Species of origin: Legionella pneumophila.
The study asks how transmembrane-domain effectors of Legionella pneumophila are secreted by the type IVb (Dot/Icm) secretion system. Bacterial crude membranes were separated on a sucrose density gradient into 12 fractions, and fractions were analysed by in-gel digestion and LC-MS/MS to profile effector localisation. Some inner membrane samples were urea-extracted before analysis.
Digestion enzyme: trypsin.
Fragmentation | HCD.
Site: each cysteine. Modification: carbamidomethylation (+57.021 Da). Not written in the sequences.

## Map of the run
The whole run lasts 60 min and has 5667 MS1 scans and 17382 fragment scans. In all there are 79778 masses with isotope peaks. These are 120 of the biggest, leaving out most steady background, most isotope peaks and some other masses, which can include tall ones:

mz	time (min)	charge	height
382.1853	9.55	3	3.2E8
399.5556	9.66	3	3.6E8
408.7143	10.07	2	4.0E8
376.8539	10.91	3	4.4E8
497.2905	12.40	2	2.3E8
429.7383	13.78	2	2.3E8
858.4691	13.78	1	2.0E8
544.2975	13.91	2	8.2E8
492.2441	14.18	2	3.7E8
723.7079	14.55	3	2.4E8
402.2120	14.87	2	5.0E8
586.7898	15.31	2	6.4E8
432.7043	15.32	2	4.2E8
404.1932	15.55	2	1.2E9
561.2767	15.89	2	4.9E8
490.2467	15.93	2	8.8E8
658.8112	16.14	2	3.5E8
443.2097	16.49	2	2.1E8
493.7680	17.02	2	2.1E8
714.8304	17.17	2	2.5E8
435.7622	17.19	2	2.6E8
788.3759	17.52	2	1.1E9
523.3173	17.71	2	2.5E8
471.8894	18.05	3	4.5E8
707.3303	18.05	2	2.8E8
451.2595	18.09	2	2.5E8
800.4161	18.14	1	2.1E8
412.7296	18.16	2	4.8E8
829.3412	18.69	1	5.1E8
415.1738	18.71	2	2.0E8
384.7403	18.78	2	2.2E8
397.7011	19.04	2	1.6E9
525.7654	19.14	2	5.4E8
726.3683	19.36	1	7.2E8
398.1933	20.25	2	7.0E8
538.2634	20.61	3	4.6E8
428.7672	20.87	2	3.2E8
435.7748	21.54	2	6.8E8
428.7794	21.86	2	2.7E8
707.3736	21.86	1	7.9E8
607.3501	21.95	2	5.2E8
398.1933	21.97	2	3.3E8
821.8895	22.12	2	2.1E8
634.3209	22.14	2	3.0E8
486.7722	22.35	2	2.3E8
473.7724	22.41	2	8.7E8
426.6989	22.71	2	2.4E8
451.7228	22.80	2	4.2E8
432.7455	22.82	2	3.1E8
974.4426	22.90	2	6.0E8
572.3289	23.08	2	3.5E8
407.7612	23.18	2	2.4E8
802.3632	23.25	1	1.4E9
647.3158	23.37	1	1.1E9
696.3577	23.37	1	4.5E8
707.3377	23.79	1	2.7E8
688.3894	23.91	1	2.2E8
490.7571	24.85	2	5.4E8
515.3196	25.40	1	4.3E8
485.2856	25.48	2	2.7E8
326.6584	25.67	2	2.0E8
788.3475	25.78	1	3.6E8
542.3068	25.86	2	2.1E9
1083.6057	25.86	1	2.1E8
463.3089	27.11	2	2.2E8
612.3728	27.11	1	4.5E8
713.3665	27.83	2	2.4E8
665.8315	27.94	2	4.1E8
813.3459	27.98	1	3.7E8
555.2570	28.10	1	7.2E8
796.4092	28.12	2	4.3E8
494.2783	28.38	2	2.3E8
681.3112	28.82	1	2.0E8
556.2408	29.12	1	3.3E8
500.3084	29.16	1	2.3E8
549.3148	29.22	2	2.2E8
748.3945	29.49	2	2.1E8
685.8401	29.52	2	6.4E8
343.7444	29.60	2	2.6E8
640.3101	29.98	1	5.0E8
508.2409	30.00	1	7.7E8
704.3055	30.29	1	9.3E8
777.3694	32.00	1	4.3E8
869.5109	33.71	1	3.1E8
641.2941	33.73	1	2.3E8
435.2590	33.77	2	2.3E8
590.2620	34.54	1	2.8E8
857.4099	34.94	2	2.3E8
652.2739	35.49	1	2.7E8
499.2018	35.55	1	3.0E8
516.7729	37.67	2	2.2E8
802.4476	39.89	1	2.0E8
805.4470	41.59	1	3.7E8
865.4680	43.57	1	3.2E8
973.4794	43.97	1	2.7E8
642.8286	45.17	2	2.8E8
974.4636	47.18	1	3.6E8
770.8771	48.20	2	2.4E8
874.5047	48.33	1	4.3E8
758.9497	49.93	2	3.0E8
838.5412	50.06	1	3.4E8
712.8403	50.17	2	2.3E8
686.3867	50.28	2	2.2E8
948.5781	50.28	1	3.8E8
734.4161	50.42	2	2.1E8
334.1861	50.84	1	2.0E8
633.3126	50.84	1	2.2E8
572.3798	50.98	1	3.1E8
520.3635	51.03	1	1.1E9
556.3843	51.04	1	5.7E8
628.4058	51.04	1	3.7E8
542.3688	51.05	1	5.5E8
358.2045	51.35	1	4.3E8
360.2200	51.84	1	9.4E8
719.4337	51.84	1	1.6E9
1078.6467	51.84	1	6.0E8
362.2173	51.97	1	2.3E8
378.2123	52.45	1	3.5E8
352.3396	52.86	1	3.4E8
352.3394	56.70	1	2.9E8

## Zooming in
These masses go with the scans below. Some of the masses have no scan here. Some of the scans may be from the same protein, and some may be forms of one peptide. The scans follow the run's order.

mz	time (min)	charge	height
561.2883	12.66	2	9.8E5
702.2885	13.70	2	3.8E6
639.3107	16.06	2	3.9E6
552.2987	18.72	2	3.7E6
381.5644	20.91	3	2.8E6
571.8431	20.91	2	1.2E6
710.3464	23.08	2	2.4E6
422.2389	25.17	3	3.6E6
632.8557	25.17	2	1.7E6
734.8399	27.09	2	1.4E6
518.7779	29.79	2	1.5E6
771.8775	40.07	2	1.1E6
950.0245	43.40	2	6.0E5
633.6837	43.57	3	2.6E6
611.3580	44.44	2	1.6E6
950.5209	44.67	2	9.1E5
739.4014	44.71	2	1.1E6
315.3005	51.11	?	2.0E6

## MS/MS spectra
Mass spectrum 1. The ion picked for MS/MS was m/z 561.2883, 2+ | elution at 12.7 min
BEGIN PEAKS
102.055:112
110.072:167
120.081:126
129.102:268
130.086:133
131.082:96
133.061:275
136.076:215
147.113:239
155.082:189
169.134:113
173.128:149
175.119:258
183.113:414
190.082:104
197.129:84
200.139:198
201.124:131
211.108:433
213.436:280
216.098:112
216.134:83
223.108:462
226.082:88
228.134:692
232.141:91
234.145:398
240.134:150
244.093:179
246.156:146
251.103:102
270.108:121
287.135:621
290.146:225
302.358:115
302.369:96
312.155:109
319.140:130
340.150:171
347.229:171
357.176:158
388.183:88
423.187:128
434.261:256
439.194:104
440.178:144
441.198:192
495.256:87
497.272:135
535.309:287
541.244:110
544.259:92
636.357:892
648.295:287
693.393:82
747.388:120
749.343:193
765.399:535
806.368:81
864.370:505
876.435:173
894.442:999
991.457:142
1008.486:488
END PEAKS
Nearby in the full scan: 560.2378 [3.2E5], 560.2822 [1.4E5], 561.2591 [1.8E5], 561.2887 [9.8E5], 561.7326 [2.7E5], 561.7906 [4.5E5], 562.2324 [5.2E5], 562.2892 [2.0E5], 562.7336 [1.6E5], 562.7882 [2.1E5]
Candidate peptides:
* LNEETTSLSK | 99%
Protein: Dot/Icm T4SS effector LegC4 (legC4, A0AAN5T1Z5)
Fragment assignments: {"y1": 147.113, "y2": 234.145, "y3": 347.229, "y4": 434.261, "y5": 535.309, "y6": 636.357, "y7": 765.399, "y8": 894.442, "y9": 1008.486, "b2": 228.134, "b3": 357.176, "y1-H2O": 129.102, "y1-NH3": 130.086, "y2-H2O": 216.134, "y7-H2O": 747.388, "y8-H2O": 876.435, "y9-NH3": 991.457, "b2-NH3": 211.108, "b3-NH3": 340.150, "a2": 200.139, "internal SL-CO": 173.128, "internal SL-H2O": 183.113, "internal SL": 201.124, "internal NE-CO": 216.098, "internal NE-H2O": 226.082, "internal NE": 244.093, "Imm-E": 102.055}

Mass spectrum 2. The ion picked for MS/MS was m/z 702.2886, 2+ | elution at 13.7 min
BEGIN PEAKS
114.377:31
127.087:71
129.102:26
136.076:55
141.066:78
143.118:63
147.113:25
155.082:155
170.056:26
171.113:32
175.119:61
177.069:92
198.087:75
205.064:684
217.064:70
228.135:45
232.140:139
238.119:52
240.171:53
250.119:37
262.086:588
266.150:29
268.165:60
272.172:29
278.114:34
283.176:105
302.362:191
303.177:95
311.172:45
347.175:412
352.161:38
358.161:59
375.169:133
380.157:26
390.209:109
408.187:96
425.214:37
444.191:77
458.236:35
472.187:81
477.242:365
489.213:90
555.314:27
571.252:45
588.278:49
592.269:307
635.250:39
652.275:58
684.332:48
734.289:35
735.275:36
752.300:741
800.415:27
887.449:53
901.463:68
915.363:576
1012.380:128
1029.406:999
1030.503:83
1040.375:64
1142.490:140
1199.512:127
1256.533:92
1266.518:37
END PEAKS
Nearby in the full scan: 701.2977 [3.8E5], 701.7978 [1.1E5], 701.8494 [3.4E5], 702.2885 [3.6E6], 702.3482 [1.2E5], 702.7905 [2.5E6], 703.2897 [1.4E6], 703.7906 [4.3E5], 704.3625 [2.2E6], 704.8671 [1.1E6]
Candidate peptides:
* M[Oxidation]GGINYCDSSAGR | 99%
Protein: Neurogenic locus notch (JBJ86_11280, A0A4T1H3B0)
Fragment assignments: {"y1": 175.119, "y2": 232.140, "y3": 303.177, "y4": 390.209, "y5": 477.242, "y6": 592.269, "y7": 752.300, "y8": 915.363, "y9": 1029.406, "y10": 1142.490, "y11": 1199.512, "y12": 1256.533, "b2": 205.064, "b3": 262.086, "b4": 375.169, "b5": 489.213, "b6": 652.275, "y7-H2O": 734.289, "y7-NH3": 735.275, "y9-NH3": 1012.380, "b2-CH4SO": 141.066, "b3-CH4SO": 198.087, "b4-CH4SO": 311.172, "b5-CH4SO": 425.214, "b5-NH3": 472.187, "b6-CH4SO": 588.278, "b6-NH3": 635.250, "a2": 177.069, "a4": 347.175, "internal GI-CO": 143.118, "internal GI": 171.113, "internal IN": 228.135, "internal NY-CO": 250.119, "internal NY": 278.114, "Imm-Y": 136.076}

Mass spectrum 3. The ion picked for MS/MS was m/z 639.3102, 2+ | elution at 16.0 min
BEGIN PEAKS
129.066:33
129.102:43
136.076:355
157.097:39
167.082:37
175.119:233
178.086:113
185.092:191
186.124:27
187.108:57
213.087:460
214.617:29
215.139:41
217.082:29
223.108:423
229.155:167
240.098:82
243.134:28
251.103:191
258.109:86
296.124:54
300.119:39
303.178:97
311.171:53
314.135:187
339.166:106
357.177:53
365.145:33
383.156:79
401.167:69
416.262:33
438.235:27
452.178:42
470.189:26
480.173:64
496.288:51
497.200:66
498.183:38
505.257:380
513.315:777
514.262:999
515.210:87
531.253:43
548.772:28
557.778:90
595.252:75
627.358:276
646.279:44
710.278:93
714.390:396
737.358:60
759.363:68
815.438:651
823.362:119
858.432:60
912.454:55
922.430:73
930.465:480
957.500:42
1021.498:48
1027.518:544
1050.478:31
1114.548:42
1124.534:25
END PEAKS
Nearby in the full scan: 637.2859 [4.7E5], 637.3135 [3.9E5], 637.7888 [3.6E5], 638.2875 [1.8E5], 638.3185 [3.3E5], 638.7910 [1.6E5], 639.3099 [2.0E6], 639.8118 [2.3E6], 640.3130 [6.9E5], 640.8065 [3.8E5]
Candidate peptides:
* YSPDTSNPIQR | 99%
Protein: Alpha/beta hydrolase (JBJ86_12175, A0AAN5PJF8)
Fragment assignments: {"y1": 175.119, "y2": 303.178, "y3": 416.262, "y4": 513.315, "y5": 627.358, "y6": 714.390, "y7": 815.438, "y8": 930.465, "y9": 1027.518, "y9²⁺": 514.262, "y10": 1114.548, "y10²⁺": 557.778, "b2": 251.103, "y4-NH3": 496.288, "y8-H2O": 912.454, "y9-H2O²⁺": 505.257, "y10-H2O²⁺": 548.772, "a2": 223.108, "internal SP-CO": 157.097, "internal SP-H2O": 167.082, "internal SP": 185.092, "internal PD": 213.087, "internal DT": 217.082, "internal PDT-H2O": 296.124, "internal SPD": 300.119, "internal PDT": 314.135, "internal SPDT": 401.167, "internal PDTSN": 515.210, "Imm-Y": 136.076}

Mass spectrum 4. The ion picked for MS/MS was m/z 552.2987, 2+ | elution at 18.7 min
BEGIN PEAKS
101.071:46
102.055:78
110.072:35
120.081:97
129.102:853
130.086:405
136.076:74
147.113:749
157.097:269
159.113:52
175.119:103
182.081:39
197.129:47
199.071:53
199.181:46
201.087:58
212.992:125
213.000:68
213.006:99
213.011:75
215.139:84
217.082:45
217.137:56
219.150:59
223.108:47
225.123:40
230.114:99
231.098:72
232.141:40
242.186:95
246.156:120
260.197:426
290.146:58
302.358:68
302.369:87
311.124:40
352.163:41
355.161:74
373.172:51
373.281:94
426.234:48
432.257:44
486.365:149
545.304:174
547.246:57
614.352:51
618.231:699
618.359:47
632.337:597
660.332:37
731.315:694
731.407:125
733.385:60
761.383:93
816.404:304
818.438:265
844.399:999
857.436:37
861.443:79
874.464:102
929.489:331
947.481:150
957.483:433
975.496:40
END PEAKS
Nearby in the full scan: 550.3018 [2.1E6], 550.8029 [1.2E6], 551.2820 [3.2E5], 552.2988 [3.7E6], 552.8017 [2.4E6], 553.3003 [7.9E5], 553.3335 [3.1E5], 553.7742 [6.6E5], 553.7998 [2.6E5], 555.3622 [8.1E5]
Candidate peptides:
* REGCDLLLK | 99%
Protein: Small ribosomal subunit protein uS4 (rpsD, Q5ZYL9)
Fragment assignments: {"y1": 147.113, "y2": 260.197, "y3": 373.281, "y4": 486.365, "y7": 818.438, "y8": 947.481, "b5": 618.231, "b6": 731.315, "b7": 844.399, "b8": 957.483, "y1-H2O": 129.102, "y1-NH3": 130.086, "y2-H2O": 242.186, "a7": 816.404, "a8": 929.489, "Imm-E": 102.055}

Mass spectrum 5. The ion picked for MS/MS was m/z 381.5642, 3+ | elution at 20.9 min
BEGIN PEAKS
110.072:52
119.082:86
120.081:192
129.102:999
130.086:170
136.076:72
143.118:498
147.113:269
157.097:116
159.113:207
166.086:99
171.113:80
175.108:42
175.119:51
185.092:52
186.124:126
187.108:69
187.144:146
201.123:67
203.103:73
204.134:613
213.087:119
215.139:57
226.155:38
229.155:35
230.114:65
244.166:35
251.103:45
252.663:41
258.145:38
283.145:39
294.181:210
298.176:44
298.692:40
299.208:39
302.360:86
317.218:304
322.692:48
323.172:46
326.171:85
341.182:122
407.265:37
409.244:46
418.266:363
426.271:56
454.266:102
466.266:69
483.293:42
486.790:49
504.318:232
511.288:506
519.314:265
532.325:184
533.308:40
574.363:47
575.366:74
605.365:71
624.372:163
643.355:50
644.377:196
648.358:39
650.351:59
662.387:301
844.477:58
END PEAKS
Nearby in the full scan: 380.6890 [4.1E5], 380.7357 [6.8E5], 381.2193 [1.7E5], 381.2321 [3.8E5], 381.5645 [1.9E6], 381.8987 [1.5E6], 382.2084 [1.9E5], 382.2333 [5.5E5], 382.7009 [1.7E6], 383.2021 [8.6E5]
Candidate peptides:
* GIKPDITTLGK | 99%
Protein: Glutamate-1-semialdehyde 2,1-aminomutase (hemL, Q5ZVA6)
Fragment assignments: {"y1": 147.113, "y2": 204.134, "y3": 317.218, "y3²⁺": 159.113, "y4": 418.266, "y5": 519.314, "y8": 844.477, "y9²⁺": 486.790, "b2": 171.113, "b3": 299.208, "b5": 511.288, "b6": 624.372, "y1-H2O": 129.102, "y1-NH3": 130.086, "y2-H2O": 186.124, "y2-NH3": 187.108, "y4-NH3²⁺": 201.123, "a2": 143.118, "a5": 483.293, "internal TT-CO": 175.108, "internal PD-CO": 185.092, "internal IT-CO": 187.144, "internal TT": 203.103, "internal PD": 213.087, "internal IT": 215.139, "internal KP": 226.155, "internal PDI": 326.171, "internal KPD": 341.182, "internal IKPD": 454.266}

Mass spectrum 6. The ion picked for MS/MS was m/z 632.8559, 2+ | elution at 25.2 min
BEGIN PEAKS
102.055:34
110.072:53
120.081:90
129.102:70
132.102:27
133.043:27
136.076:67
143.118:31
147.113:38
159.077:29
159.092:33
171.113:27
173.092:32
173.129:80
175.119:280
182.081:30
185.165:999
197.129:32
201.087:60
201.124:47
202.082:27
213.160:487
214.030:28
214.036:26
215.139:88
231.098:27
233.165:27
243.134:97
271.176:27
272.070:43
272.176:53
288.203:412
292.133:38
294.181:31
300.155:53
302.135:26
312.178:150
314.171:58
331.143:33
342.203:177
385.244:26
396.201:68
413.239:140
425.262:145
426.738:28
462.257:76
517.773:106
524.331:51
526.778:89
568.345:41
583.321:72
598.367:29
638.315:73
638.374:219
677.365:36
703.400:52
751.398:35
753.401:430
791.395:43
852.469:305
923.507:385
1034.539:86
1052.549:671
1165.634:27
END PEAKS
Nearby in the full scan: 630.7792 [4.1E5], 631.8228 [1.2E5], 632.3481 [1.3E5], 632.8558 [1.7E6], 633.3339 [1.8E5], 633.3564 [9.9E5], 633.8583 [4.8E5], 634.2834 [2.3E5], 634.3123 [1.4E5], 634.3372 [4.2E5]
Candidate peptides:
* VIEAVDNVLHR | 99%
Protein: Glutamate-1-semialdehyde 2,1-aminomutase (hemL, Q5ZVA6)
Fragment assignments: {"y1": 175.119, "y2": 312.178, "y3": 425.262, "y4": 524.331, "y5": 638.374, "y6": 753.401, "y7": 852.469, "y7²⁺": 426.738, "y8": 923.507, "y8²⁺": 462.257, "y9": 1052.549, "y9²⁺": 526.778, "y10": 1165.634, "y10²⁺": 583.321, "b2": 213.160, "b3": 342.203, "b4": 413.239, "y9-H2O": 1034.539, "y9-H2O²⁺": 517.773, "a2": 185.165, "a4": 385.244, "internal AV-CO": 143.118, "internal AV": 171.113, "internal EA-CO": 173.092, "internal EA": 201.087, "internal IE-CO": 215.139, "internal IE": 243.134, "internal EAV": 300.155, "internal IEA": 314.171, "Imm-E": 102.055, "Imm-H": 110.072}

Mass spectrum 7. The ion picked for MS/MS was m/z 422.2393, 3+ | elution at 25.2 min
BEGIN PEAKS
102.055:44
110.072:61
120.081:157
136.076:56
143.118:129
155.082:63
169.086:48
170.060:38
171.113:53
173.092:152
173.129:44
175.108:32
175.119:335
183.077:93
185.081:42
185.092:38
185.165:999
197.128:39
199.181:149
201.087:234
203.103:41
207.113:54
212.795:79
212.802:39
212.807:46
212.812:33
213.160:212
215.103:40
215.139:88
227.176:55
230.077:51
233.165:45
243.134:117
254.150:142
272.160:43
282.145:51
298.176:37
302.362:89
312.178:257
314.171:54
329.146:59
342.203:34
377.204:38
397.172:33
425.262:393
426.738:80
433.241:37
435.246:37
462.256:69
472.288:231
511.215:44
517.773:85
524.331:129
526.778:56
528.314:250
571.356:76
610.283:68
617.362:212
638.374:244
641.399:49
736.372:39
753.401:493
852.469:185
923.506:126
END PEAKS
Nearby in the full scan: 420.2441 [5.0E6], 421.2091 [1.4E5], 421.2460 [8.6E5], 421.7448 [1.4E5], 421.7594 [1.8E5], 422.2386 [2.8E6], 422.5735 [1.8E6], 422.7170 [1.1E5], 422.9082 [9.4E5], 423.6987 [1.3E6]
Same neutral mass as scan 6, at another charge and at about the same time. Recurring here: that scan's y4, y5, y6, y7, y7²⁺, y8, y8²⁺ and y9²⁺.
Candidate peptides:
* VIEAVDNVLHR | 99%
Protein: Glutamate-1-semialdehyde 2,1-aminomutase (hemL, Q5ZVA6)
Fragment assignments: {"y1": 175.119, "y2": 312.178, "y3": 425.262, "y4": 524.331, "y5": 638.374, "y6": 753.401, "y6²⁺": 377.204, "y7": 852.469, "y7²⁺": 426.738, "y8": 923.506, "y8²⁺": 462.256, "y9²⁺": 526.778, "b2": 213.160, "b3": 342.203, "y6-NH3": 736.372, "y9-H2O²⁺": 517.773, "a2": 185.165, "internal AV-CO": 143.118, "internal AV": 171.113, "internal EA-CO": 173.092, "internal EA-H2O": 183.077, "internal EA": 201.087, "internal VD": 215.103, "internal IE-CO": 215.139, "internal DN": 230.077, "internal IE": 243.134, "internal IEA": 314.171, "internal VDN": 329.146, "Imm-E": 102.055, "Imm-H": 110.072}

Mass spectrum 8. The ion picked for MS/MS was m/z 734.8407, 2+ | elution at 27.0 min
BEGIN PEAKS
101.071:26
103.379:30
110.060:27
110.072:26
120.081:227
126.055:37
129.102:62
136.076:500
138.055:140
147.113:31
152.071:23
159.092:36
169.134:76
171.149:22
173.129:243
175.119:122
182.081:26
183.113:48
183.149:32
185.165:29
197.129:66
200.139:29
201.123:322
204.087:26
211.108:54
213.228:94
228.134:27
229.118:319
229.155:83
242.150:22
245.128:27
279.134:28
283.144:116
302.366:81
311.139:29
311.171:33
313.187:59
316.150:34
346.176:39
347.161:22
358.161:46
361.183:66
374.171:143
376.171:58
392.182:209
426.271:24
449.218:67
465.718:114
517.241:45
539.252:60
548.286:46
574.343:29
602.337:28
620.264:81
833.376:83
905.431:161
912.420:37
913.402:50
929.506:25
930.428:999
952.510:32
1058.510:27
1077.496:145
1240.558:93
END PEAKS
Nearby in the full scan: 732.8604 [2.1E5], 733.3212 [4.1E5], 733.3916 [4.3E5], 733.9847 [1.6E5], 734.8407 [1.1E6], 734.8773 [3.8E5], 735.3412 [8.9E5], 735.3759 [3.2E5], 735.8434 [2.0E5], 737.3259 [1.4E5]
Candidate peptides:
* EVYFPVNGSDADR | 99%
Protein: Extracellular solute-binding protein (hbpA, A0A378K4A6)
Fragment assignments: {"y1": 175.119, "y3": 361.183, "y6": 620.264, "y8": 833.376, "y9": 930.428, "y9²⁺": 465.718, "y10": 1077.496, "y11": 1240.558, "b2": 229.118, "b3": 392.182, "b4": 539.252, "y9-H2O": 912.420, "y9-NH3": 913.402, "b2-H2O": 211.108, "b3-H2O": 374.171, "a2": 201.123, "internal PV-CO": 169.134, "internal PV": 197.129, "internal FP": 245.128, "internal YF-CO": 283.144, "internal YF": 311.139, "internal PVN": 311.171, "Imm-F": 120.081, "Imm-Y": 136.076}

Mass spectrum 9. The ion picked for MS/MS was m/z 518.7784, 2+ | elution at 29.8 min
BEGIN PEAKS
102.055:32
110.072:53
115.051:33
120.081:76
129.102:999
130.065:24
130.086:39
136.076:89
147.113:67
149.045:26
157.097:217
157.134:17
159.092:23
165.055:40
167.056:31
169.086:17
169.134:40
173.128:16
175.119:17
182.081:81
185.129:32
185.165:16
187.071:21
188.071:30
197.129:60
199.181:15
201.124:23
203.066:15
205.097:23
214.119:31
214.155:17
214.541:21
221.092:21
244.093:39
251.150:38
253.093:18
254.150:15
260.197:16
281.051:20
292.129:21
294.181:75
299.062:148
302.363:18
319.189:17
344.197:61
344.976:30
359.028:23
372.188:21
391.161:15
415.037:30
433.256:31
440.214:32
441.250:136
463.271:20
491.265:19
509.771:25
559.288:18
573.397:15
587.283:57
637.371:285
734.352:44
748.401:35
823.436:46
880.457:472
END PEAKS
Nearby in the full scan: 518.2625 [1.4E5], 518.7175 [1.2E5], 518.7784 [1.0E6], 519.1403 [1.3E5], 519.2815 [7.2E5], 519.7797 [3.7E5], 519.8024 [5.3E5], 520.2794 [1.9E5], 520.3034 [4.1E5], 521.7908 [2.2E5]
Candidate peptides:
* GVGGEPVFFK | 99%
Protein: Glutamate-1-semialdehyde 2,1-aminomutase (hemL, Q5ZVA6)
Fragment assignments: {"y1": 147.113, "y2": 294.181, "y3": 441.250, "y5": 637.371, "y5²⁺": 319.189, "y7": 823.436, "y8": 880.457, "b2": 157.097, "b3": 214.119, "y1-NH3": 130.086, "y6-H2O": 748.401, "a2": 129.102, "parent-H2O²⁺": 509.771, "internal GG": 115.051, "internal PV-CO": 169.134, "internal GE": 187.071, "internal PV": 197.129, "internal GGE": 244.093, "internal PVF": 344.197, "internal PVFF": 491.265, "Imm-E": 102.055, "Imm-F": 120.081}

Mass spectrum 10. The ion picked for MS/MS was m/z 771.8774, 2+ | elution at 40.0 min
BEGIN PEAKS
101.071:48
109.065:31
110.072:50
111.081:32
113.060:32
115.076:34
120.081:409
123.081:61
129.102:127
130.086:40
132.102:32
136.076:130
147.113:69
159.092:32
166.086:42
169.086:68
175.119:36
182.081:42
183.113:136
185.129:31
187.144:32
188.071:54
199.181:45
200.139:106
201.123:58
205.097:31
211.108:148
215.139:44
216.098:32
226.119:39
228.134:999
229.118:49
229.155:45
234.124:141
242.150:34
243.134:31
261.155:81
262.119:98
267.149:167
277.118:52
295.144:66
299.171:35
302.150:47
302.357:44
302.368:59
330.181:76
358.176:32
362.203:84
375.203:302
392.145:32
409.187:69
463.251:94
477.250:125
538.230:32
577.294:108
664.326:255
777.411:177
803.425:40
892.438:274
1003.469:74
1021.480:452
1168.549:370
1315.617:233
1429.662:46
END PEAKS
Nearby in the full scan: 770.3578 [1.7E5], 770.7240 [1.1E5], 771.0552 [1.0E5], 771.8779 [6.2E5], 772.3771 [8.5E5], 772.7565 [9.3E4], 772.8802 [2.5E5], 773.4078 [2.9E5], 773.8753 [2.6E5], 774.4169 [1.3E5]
Candidate peptides:
* INFFEDLSNTTNK | 99%
Protein: Glutamate-1-semialdehyde 2,1-aminomutase (hemL, Q5ZVA6)
Fragment assignments: {"y1": 147.113, "y2": 261.155, "y3": 362.203, "y4": 463.251, "y5": 577.294, "y6": 664.326, "y7": 777.411, "y8": 892.438, "y9": 1021.480, "y10": 1168.549, "y11": 1315.617, "y12": 1429.662, "b2": 228.134, "b3": 375.203, "y1-H2O": 129.102, "y1-NH3": 130.086, "y9-H2O": 1003.469, "b2-NH3": 211.108, "b3-NH3": 358.176, "a2": 200.139, "internal LS-H2O": 183.113, "internal LS": 201.123, "internal NT": 216.098, "internal DL": 229.118, "internal NF-CO": 234.124, "internal NF": 262.119, "internal FF-CO": 267.149, "internal FE": 277.118, "internal FF": 295.144, "internal FED": 392.145, "internal NFF": 409.187, "internal NFFE": 538.230, "Imm-F": 120.081}

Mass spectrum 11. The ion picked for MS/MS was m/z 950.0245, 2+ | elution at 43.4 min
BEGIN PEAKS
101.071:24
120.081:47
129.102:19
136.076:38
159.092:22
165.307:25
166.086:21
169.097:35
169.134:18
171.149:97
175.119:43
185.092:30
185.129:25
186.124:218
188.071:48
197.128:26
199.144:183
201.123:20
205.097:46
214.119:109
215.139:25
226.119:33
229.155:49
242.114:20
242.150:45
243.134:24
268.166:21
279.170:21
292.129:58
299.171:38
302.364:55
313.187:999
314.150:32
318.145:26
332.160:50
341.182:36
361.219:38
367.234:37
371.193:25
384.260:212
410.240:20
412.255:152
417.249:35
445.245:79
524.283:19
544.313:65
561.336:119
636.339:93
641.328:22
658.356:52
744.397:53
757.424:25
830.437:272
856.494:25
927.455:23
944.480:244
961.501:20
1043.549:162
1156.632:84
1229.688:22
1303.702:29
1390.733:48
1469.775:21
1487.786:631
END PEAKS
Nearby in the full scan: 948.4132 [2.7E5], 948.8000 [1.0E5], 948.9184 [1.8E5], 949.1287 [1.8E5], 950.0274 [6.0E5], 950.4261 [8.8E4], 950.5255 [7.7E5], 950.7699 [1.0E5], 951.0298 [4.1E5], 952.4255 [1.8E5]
Candidate peptides:
* VVNVPSFLVNPGDTVSVR | 99%
Protein: Small ribosomal subunit protein uS4 (rpsD, Q5ZYL9)
Fragment assignments: {"y1": 175.119, "y3": 361.219, "y5": 561.336, "y8": 830.437, "y9": 944.480, "y10": 1043.549, "y11": 1156.632, "y12": 1303.702, "y13": 1390.733, "y14": 1487.786, "y14²⁺": 744.397, "b2": 199.144, "b3": 313.187, "b4": 412.255, "b8": 856.494, "y5-NH3": 544.313, "y6-H2O": 658.356, "y9-NH3": 927.455, "y14-H2O": 1469.775, "a2": 171.149, "a4": 384.260, "internal VP-CO": 169.134, "internal PS": 185.092, "internal VN-CO": 186.124, "internal VP": 197.128, "internal TV": 201.123, "internal VN": 214.119, "internal PSF-H2O": 314.150, "internal PSF": 332.160, "internal VNVP": 410.240, "internal PSFL": 445.245, "Imm-F": 120.081}

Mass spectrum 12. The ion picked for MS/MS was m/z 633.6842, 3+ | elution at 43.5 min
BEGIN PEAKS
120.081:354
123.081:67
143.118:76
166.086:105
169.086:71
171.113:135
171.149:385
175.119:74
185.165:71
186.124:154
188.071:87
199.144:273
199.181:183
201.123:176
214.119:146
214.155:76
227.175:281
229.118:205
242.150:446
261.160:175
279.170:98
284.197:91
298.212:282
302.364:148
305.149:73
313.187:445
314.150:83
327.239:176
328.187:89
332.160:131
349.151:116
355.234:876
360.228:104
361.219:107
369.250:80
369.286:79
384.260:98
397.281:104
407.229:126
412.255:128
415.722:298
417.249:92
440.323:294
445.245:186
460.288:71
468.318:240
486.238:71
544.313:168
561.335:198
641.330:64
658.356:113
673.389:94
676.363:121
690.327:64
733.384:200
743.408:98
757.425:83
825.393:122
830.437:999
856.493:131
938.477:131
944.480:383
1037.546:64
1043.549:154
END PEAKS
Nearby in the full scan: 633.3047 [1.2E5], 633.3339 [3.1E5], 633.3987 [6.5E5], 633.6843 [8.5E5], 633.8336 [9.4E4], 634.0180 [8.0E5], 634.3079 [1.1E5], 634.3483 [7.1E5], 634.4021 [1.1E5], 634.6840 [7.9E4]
The same neutral mass as scan 11, in a different charge state and at about the same time. Recurring here: scan 11's b4, b8, y1, y3, y5, y8, y9 and y10.
Candidate peptides:
* VVNVPSFLVNPGDTVSVR | 99%
Protein: Small ribosomal subunit protein uS4 (rpsD, Q5ZYL9)
Fragment assignments: {"y1": 175.119, "y3": 361.219, "y4": 460.288, "y5": 561.335, "y6": 676.363, "y7": 733.384, "y8": 830.437, "y8²⁺": 415.722, "y9": 944.480, "y10": 1043.549, "b2": 199.144, "b3": 313.187, "b4": 412.255, "b7": 743.408, "b8": 856.493, "y5-NH3": 544.313, "y6-H2O": 658.356, "a2": 171.149, "a4": 384.260, "internal VN-CO": 186.124, "internal TV": 201.123, "internal VN": 214.119, "internal FL": 261.160, "internal PSF-H2O": 314.150, "internal PSF": 332.160, "internal FLV": 360.228, "internal PSFL": 445.245, "Imm-F": 120.081}
Apparently also in the isolation window: DIVLDLVCYR [z=2] - b2 229.118, b3 328.187, y6 825.393, y7 938.477, y8 1037.546

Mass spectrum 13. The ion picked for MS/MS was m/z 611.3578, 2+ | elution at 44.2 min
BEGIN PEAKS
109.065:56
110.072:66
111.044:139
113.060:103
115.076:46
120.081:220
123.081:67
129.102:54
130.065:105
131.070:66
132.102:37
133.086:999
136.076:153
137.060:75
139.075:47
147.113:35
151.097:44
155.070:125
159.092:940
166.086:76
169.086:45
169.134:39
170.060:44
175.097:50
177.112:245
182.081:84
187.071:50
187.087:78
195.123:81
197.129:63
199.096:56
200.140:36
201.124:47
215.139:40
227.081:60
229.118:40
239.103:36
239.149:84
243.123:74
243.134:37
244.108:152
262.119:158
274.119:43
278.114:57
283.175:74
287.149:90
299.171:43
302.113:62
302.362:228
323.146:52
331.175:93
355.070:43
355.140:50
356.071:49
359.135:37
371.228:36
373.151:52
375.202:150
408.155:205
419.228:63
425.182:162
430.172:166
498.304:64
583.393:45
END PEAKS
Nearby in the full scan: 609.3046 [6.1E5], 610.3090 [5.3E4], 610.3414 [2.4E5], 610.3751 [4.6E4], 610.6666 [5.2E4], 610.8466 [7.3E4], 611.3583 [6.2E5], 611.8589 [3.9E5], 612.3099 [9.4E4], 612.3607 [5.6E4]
Candidate peptides: unassigned

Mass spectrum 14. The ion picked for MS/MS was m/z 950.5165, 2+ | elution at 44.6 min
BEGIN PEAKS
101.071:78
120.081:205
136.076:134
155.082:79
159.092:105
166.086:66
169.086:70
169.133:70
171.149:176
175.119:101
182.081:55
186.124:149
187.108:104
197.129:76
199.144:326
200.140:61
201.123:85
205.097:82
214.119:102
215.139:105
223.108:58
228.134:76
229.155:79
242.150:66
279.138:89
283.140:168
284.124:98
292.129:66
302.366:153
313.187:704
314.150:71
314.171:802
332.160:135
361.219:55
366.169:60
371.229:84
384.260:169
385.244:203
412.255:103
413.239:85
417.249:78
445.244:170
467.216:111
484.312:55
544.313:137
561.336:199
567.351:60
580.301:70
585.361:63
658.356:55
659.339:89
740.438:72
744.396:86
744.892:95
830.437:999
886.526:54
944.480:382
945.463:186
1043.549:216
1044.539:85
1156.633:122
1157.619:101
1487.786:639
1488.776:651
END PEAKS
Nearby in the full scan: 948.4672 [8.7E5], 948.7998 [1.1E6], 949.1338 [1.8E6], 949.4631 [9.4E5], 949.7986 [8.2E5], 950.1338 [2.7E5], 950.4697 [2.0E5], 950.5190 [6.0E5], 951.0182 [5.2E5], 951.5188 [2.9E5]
Relative to scan 11, the neutral mass is about 0.98 Da heavier. Shared peaks include scan 11's y1, y3, y5, y8, y9, y10, y11 and y14. Moved by the same mass: scan 11's b3 to 314.171, b4 to 413.239.
Candidate peptides:
* VVN[Deamidated]VPSFLVNPGDTVSVR | 75%
* VVNVPSFLVNPGDTVSVR isolated at M+1 | 5%
* anything else | 20%
A deamidated peptide is hard to tell from a heavier isotope of the unmodified one.
Protein: Small ribosomal subunit protein uS4 (rpsD, Q5ZYL9)
Fragment assignments for the leading candidate: {"y1": 175.119, "y3": 361.219, "y5": 561.336, "y8": 830.437, "y9": 944.480, "y10": 1043.549, "y11": 1156.633, "y14": 1487.786, "b2": 199.144, "b3": 314.171, "b4": 413.239, "b7": 744.396, "y5-NH3": 544.313, "y6-H2O": 658.356, "y6-NH3": 659.339, "b6-NH3": 580.301, "a2": 171.149, "a4": 385.244, "internal PG": 155.082, "internal VP-CO": 169.133, "internal VN-CO": 186.124, "internal VS": 187.108, "internal VP": 197.129, "internal TV": 201.123, "internal VN": 214.119, "internal PSF-H2O": 314.150, "internal PSF": 332.160, "internal PSFL": 445.244, "Imm-F": 120.081}

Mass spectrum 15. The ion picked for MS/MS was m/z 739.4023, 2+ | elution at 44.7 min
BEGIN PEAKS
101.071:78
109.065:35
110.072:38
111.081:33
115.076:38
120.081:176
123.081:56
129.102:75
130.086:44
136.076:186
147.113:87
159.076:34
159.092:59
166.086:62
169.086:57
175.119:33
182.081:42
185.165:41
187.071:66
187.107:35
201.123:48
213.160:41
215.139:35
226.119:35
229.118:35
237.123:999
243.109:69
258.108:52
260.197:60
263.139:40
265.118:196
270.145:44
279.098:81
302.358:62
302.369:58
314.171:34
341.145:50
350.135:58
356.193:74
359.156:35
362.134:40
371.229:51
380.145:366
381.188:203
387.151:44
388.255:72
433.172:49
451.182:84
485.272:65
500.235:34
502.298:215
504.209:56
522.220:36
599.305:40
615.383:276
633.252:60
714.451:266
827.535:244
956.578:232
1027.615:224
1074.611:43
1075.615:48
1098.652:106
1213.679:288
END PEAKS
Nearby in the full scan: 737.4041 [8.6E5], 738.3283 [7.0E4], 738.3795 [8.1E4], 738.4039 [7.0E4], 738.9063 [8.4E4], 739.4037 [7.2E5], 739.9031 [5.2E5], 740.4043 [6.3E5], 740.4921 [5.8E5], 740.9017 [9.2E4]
Candidate peptides:
* TYDAAELVLNQLK | 99%
Protein: Glutamate-1-semialdehyde 2,1-aminomutase (hemL, Q5ZVA6)
Fragment assignments: {"y1": 147.113, "y2": 260.197, "y3": 388.255, "y4": 502.298, "y5": 615.383, "y6": 714.451, "y7": 827.535, "y8": 956.578, "y9": 1027.615, "y10": 1098.652, "y11": 1213.679, "b2": 265.118, "b3": 380.145, "b4": 451.182, "b5": 522.220, "y1-H2O": 129.102, "y1-NH3": 130.086, "y3-NH3": 371.229, "y4-NH3": 485.272, "b3-H2O": 362.134, "b4-H2O": 433.172, "b5-H2O": 504.209, "b6-H2O": 633.252, "a2": 237.123, "internal DA-CO": 159.076, "internal LV-CO": 185.165, "internal DA": 187.071, "internal LV": 213.160, "internal NQ": 243.109, "internal DAA": 258.108, "internal YD": 279.098, "internal AEL": 314.171, "internal YDA": 350.135, "internal LNQ": 356.193, "internal DAAE": 387.151, "Imm-Q": 101.071, "Imm-Y": 136.076}

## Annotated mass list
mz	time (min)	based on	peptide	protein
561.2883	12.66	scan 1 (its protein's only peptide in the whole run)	LNEETTSLSK	legC4 (rests on one peptide)
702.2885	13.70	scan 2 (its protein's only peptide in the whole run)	M[Oxidation]GGINYCDSSAGR	Neurogenic locus notch (A0A4T1H3B0) (rests on one peptide)
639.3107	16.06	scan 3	YSPDTSNPIQR	Alpha/beta hydrolase (A0AAN5PJF8)
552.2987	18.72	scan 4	REGCDLLLK	rpsD
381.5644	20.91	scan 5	GIKPDITTLGK	hemL
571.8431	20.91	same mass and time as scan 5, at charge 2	GIKPDITTLGK	hemL
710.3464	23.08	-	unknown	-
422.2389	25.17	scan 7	VIEAVDNVLHR	hemL
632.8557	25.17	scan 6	VIEAVDNVLHR	hemL
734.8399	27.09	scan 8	EVYFPVNGSDADR	hbpA
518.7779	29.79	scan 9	GVGGEPVFFK	hemL
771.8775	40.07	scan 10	INFFEDLSNTTNK	hemL
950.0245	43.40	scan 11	VVNVPSFLVNPGDTVSVR	rpsD
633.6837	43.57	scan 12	VVNVPSFLVNPGDTVSVR	rpsD
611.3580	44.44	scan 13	unknown	-
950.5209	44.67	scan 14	VVN[Deamidated]VPSFLVNPGDTVSVR (uncertain)	rpsD
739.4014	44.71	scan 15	TYDAAELVLNQLK	hemL
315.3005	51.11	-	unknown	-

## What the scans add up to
- Scans 4, 11, 12 and 14: 2 peptides of Small ribosomal subunit protein uS4 (rpsD, Q5ZYL9). These scans cover residues 14-22 and 129-146 of its 206 residues.
- Scans 5, 6, 7, 9, 10 and 15: 5 peptides of Glutamate-1-semialdehyde 2,1-aminomutase (hemL, Q5ZVA6). These scans cover residues 28-37, 71-81, 255-265, 318-330 and 415-427 of its 429 residues.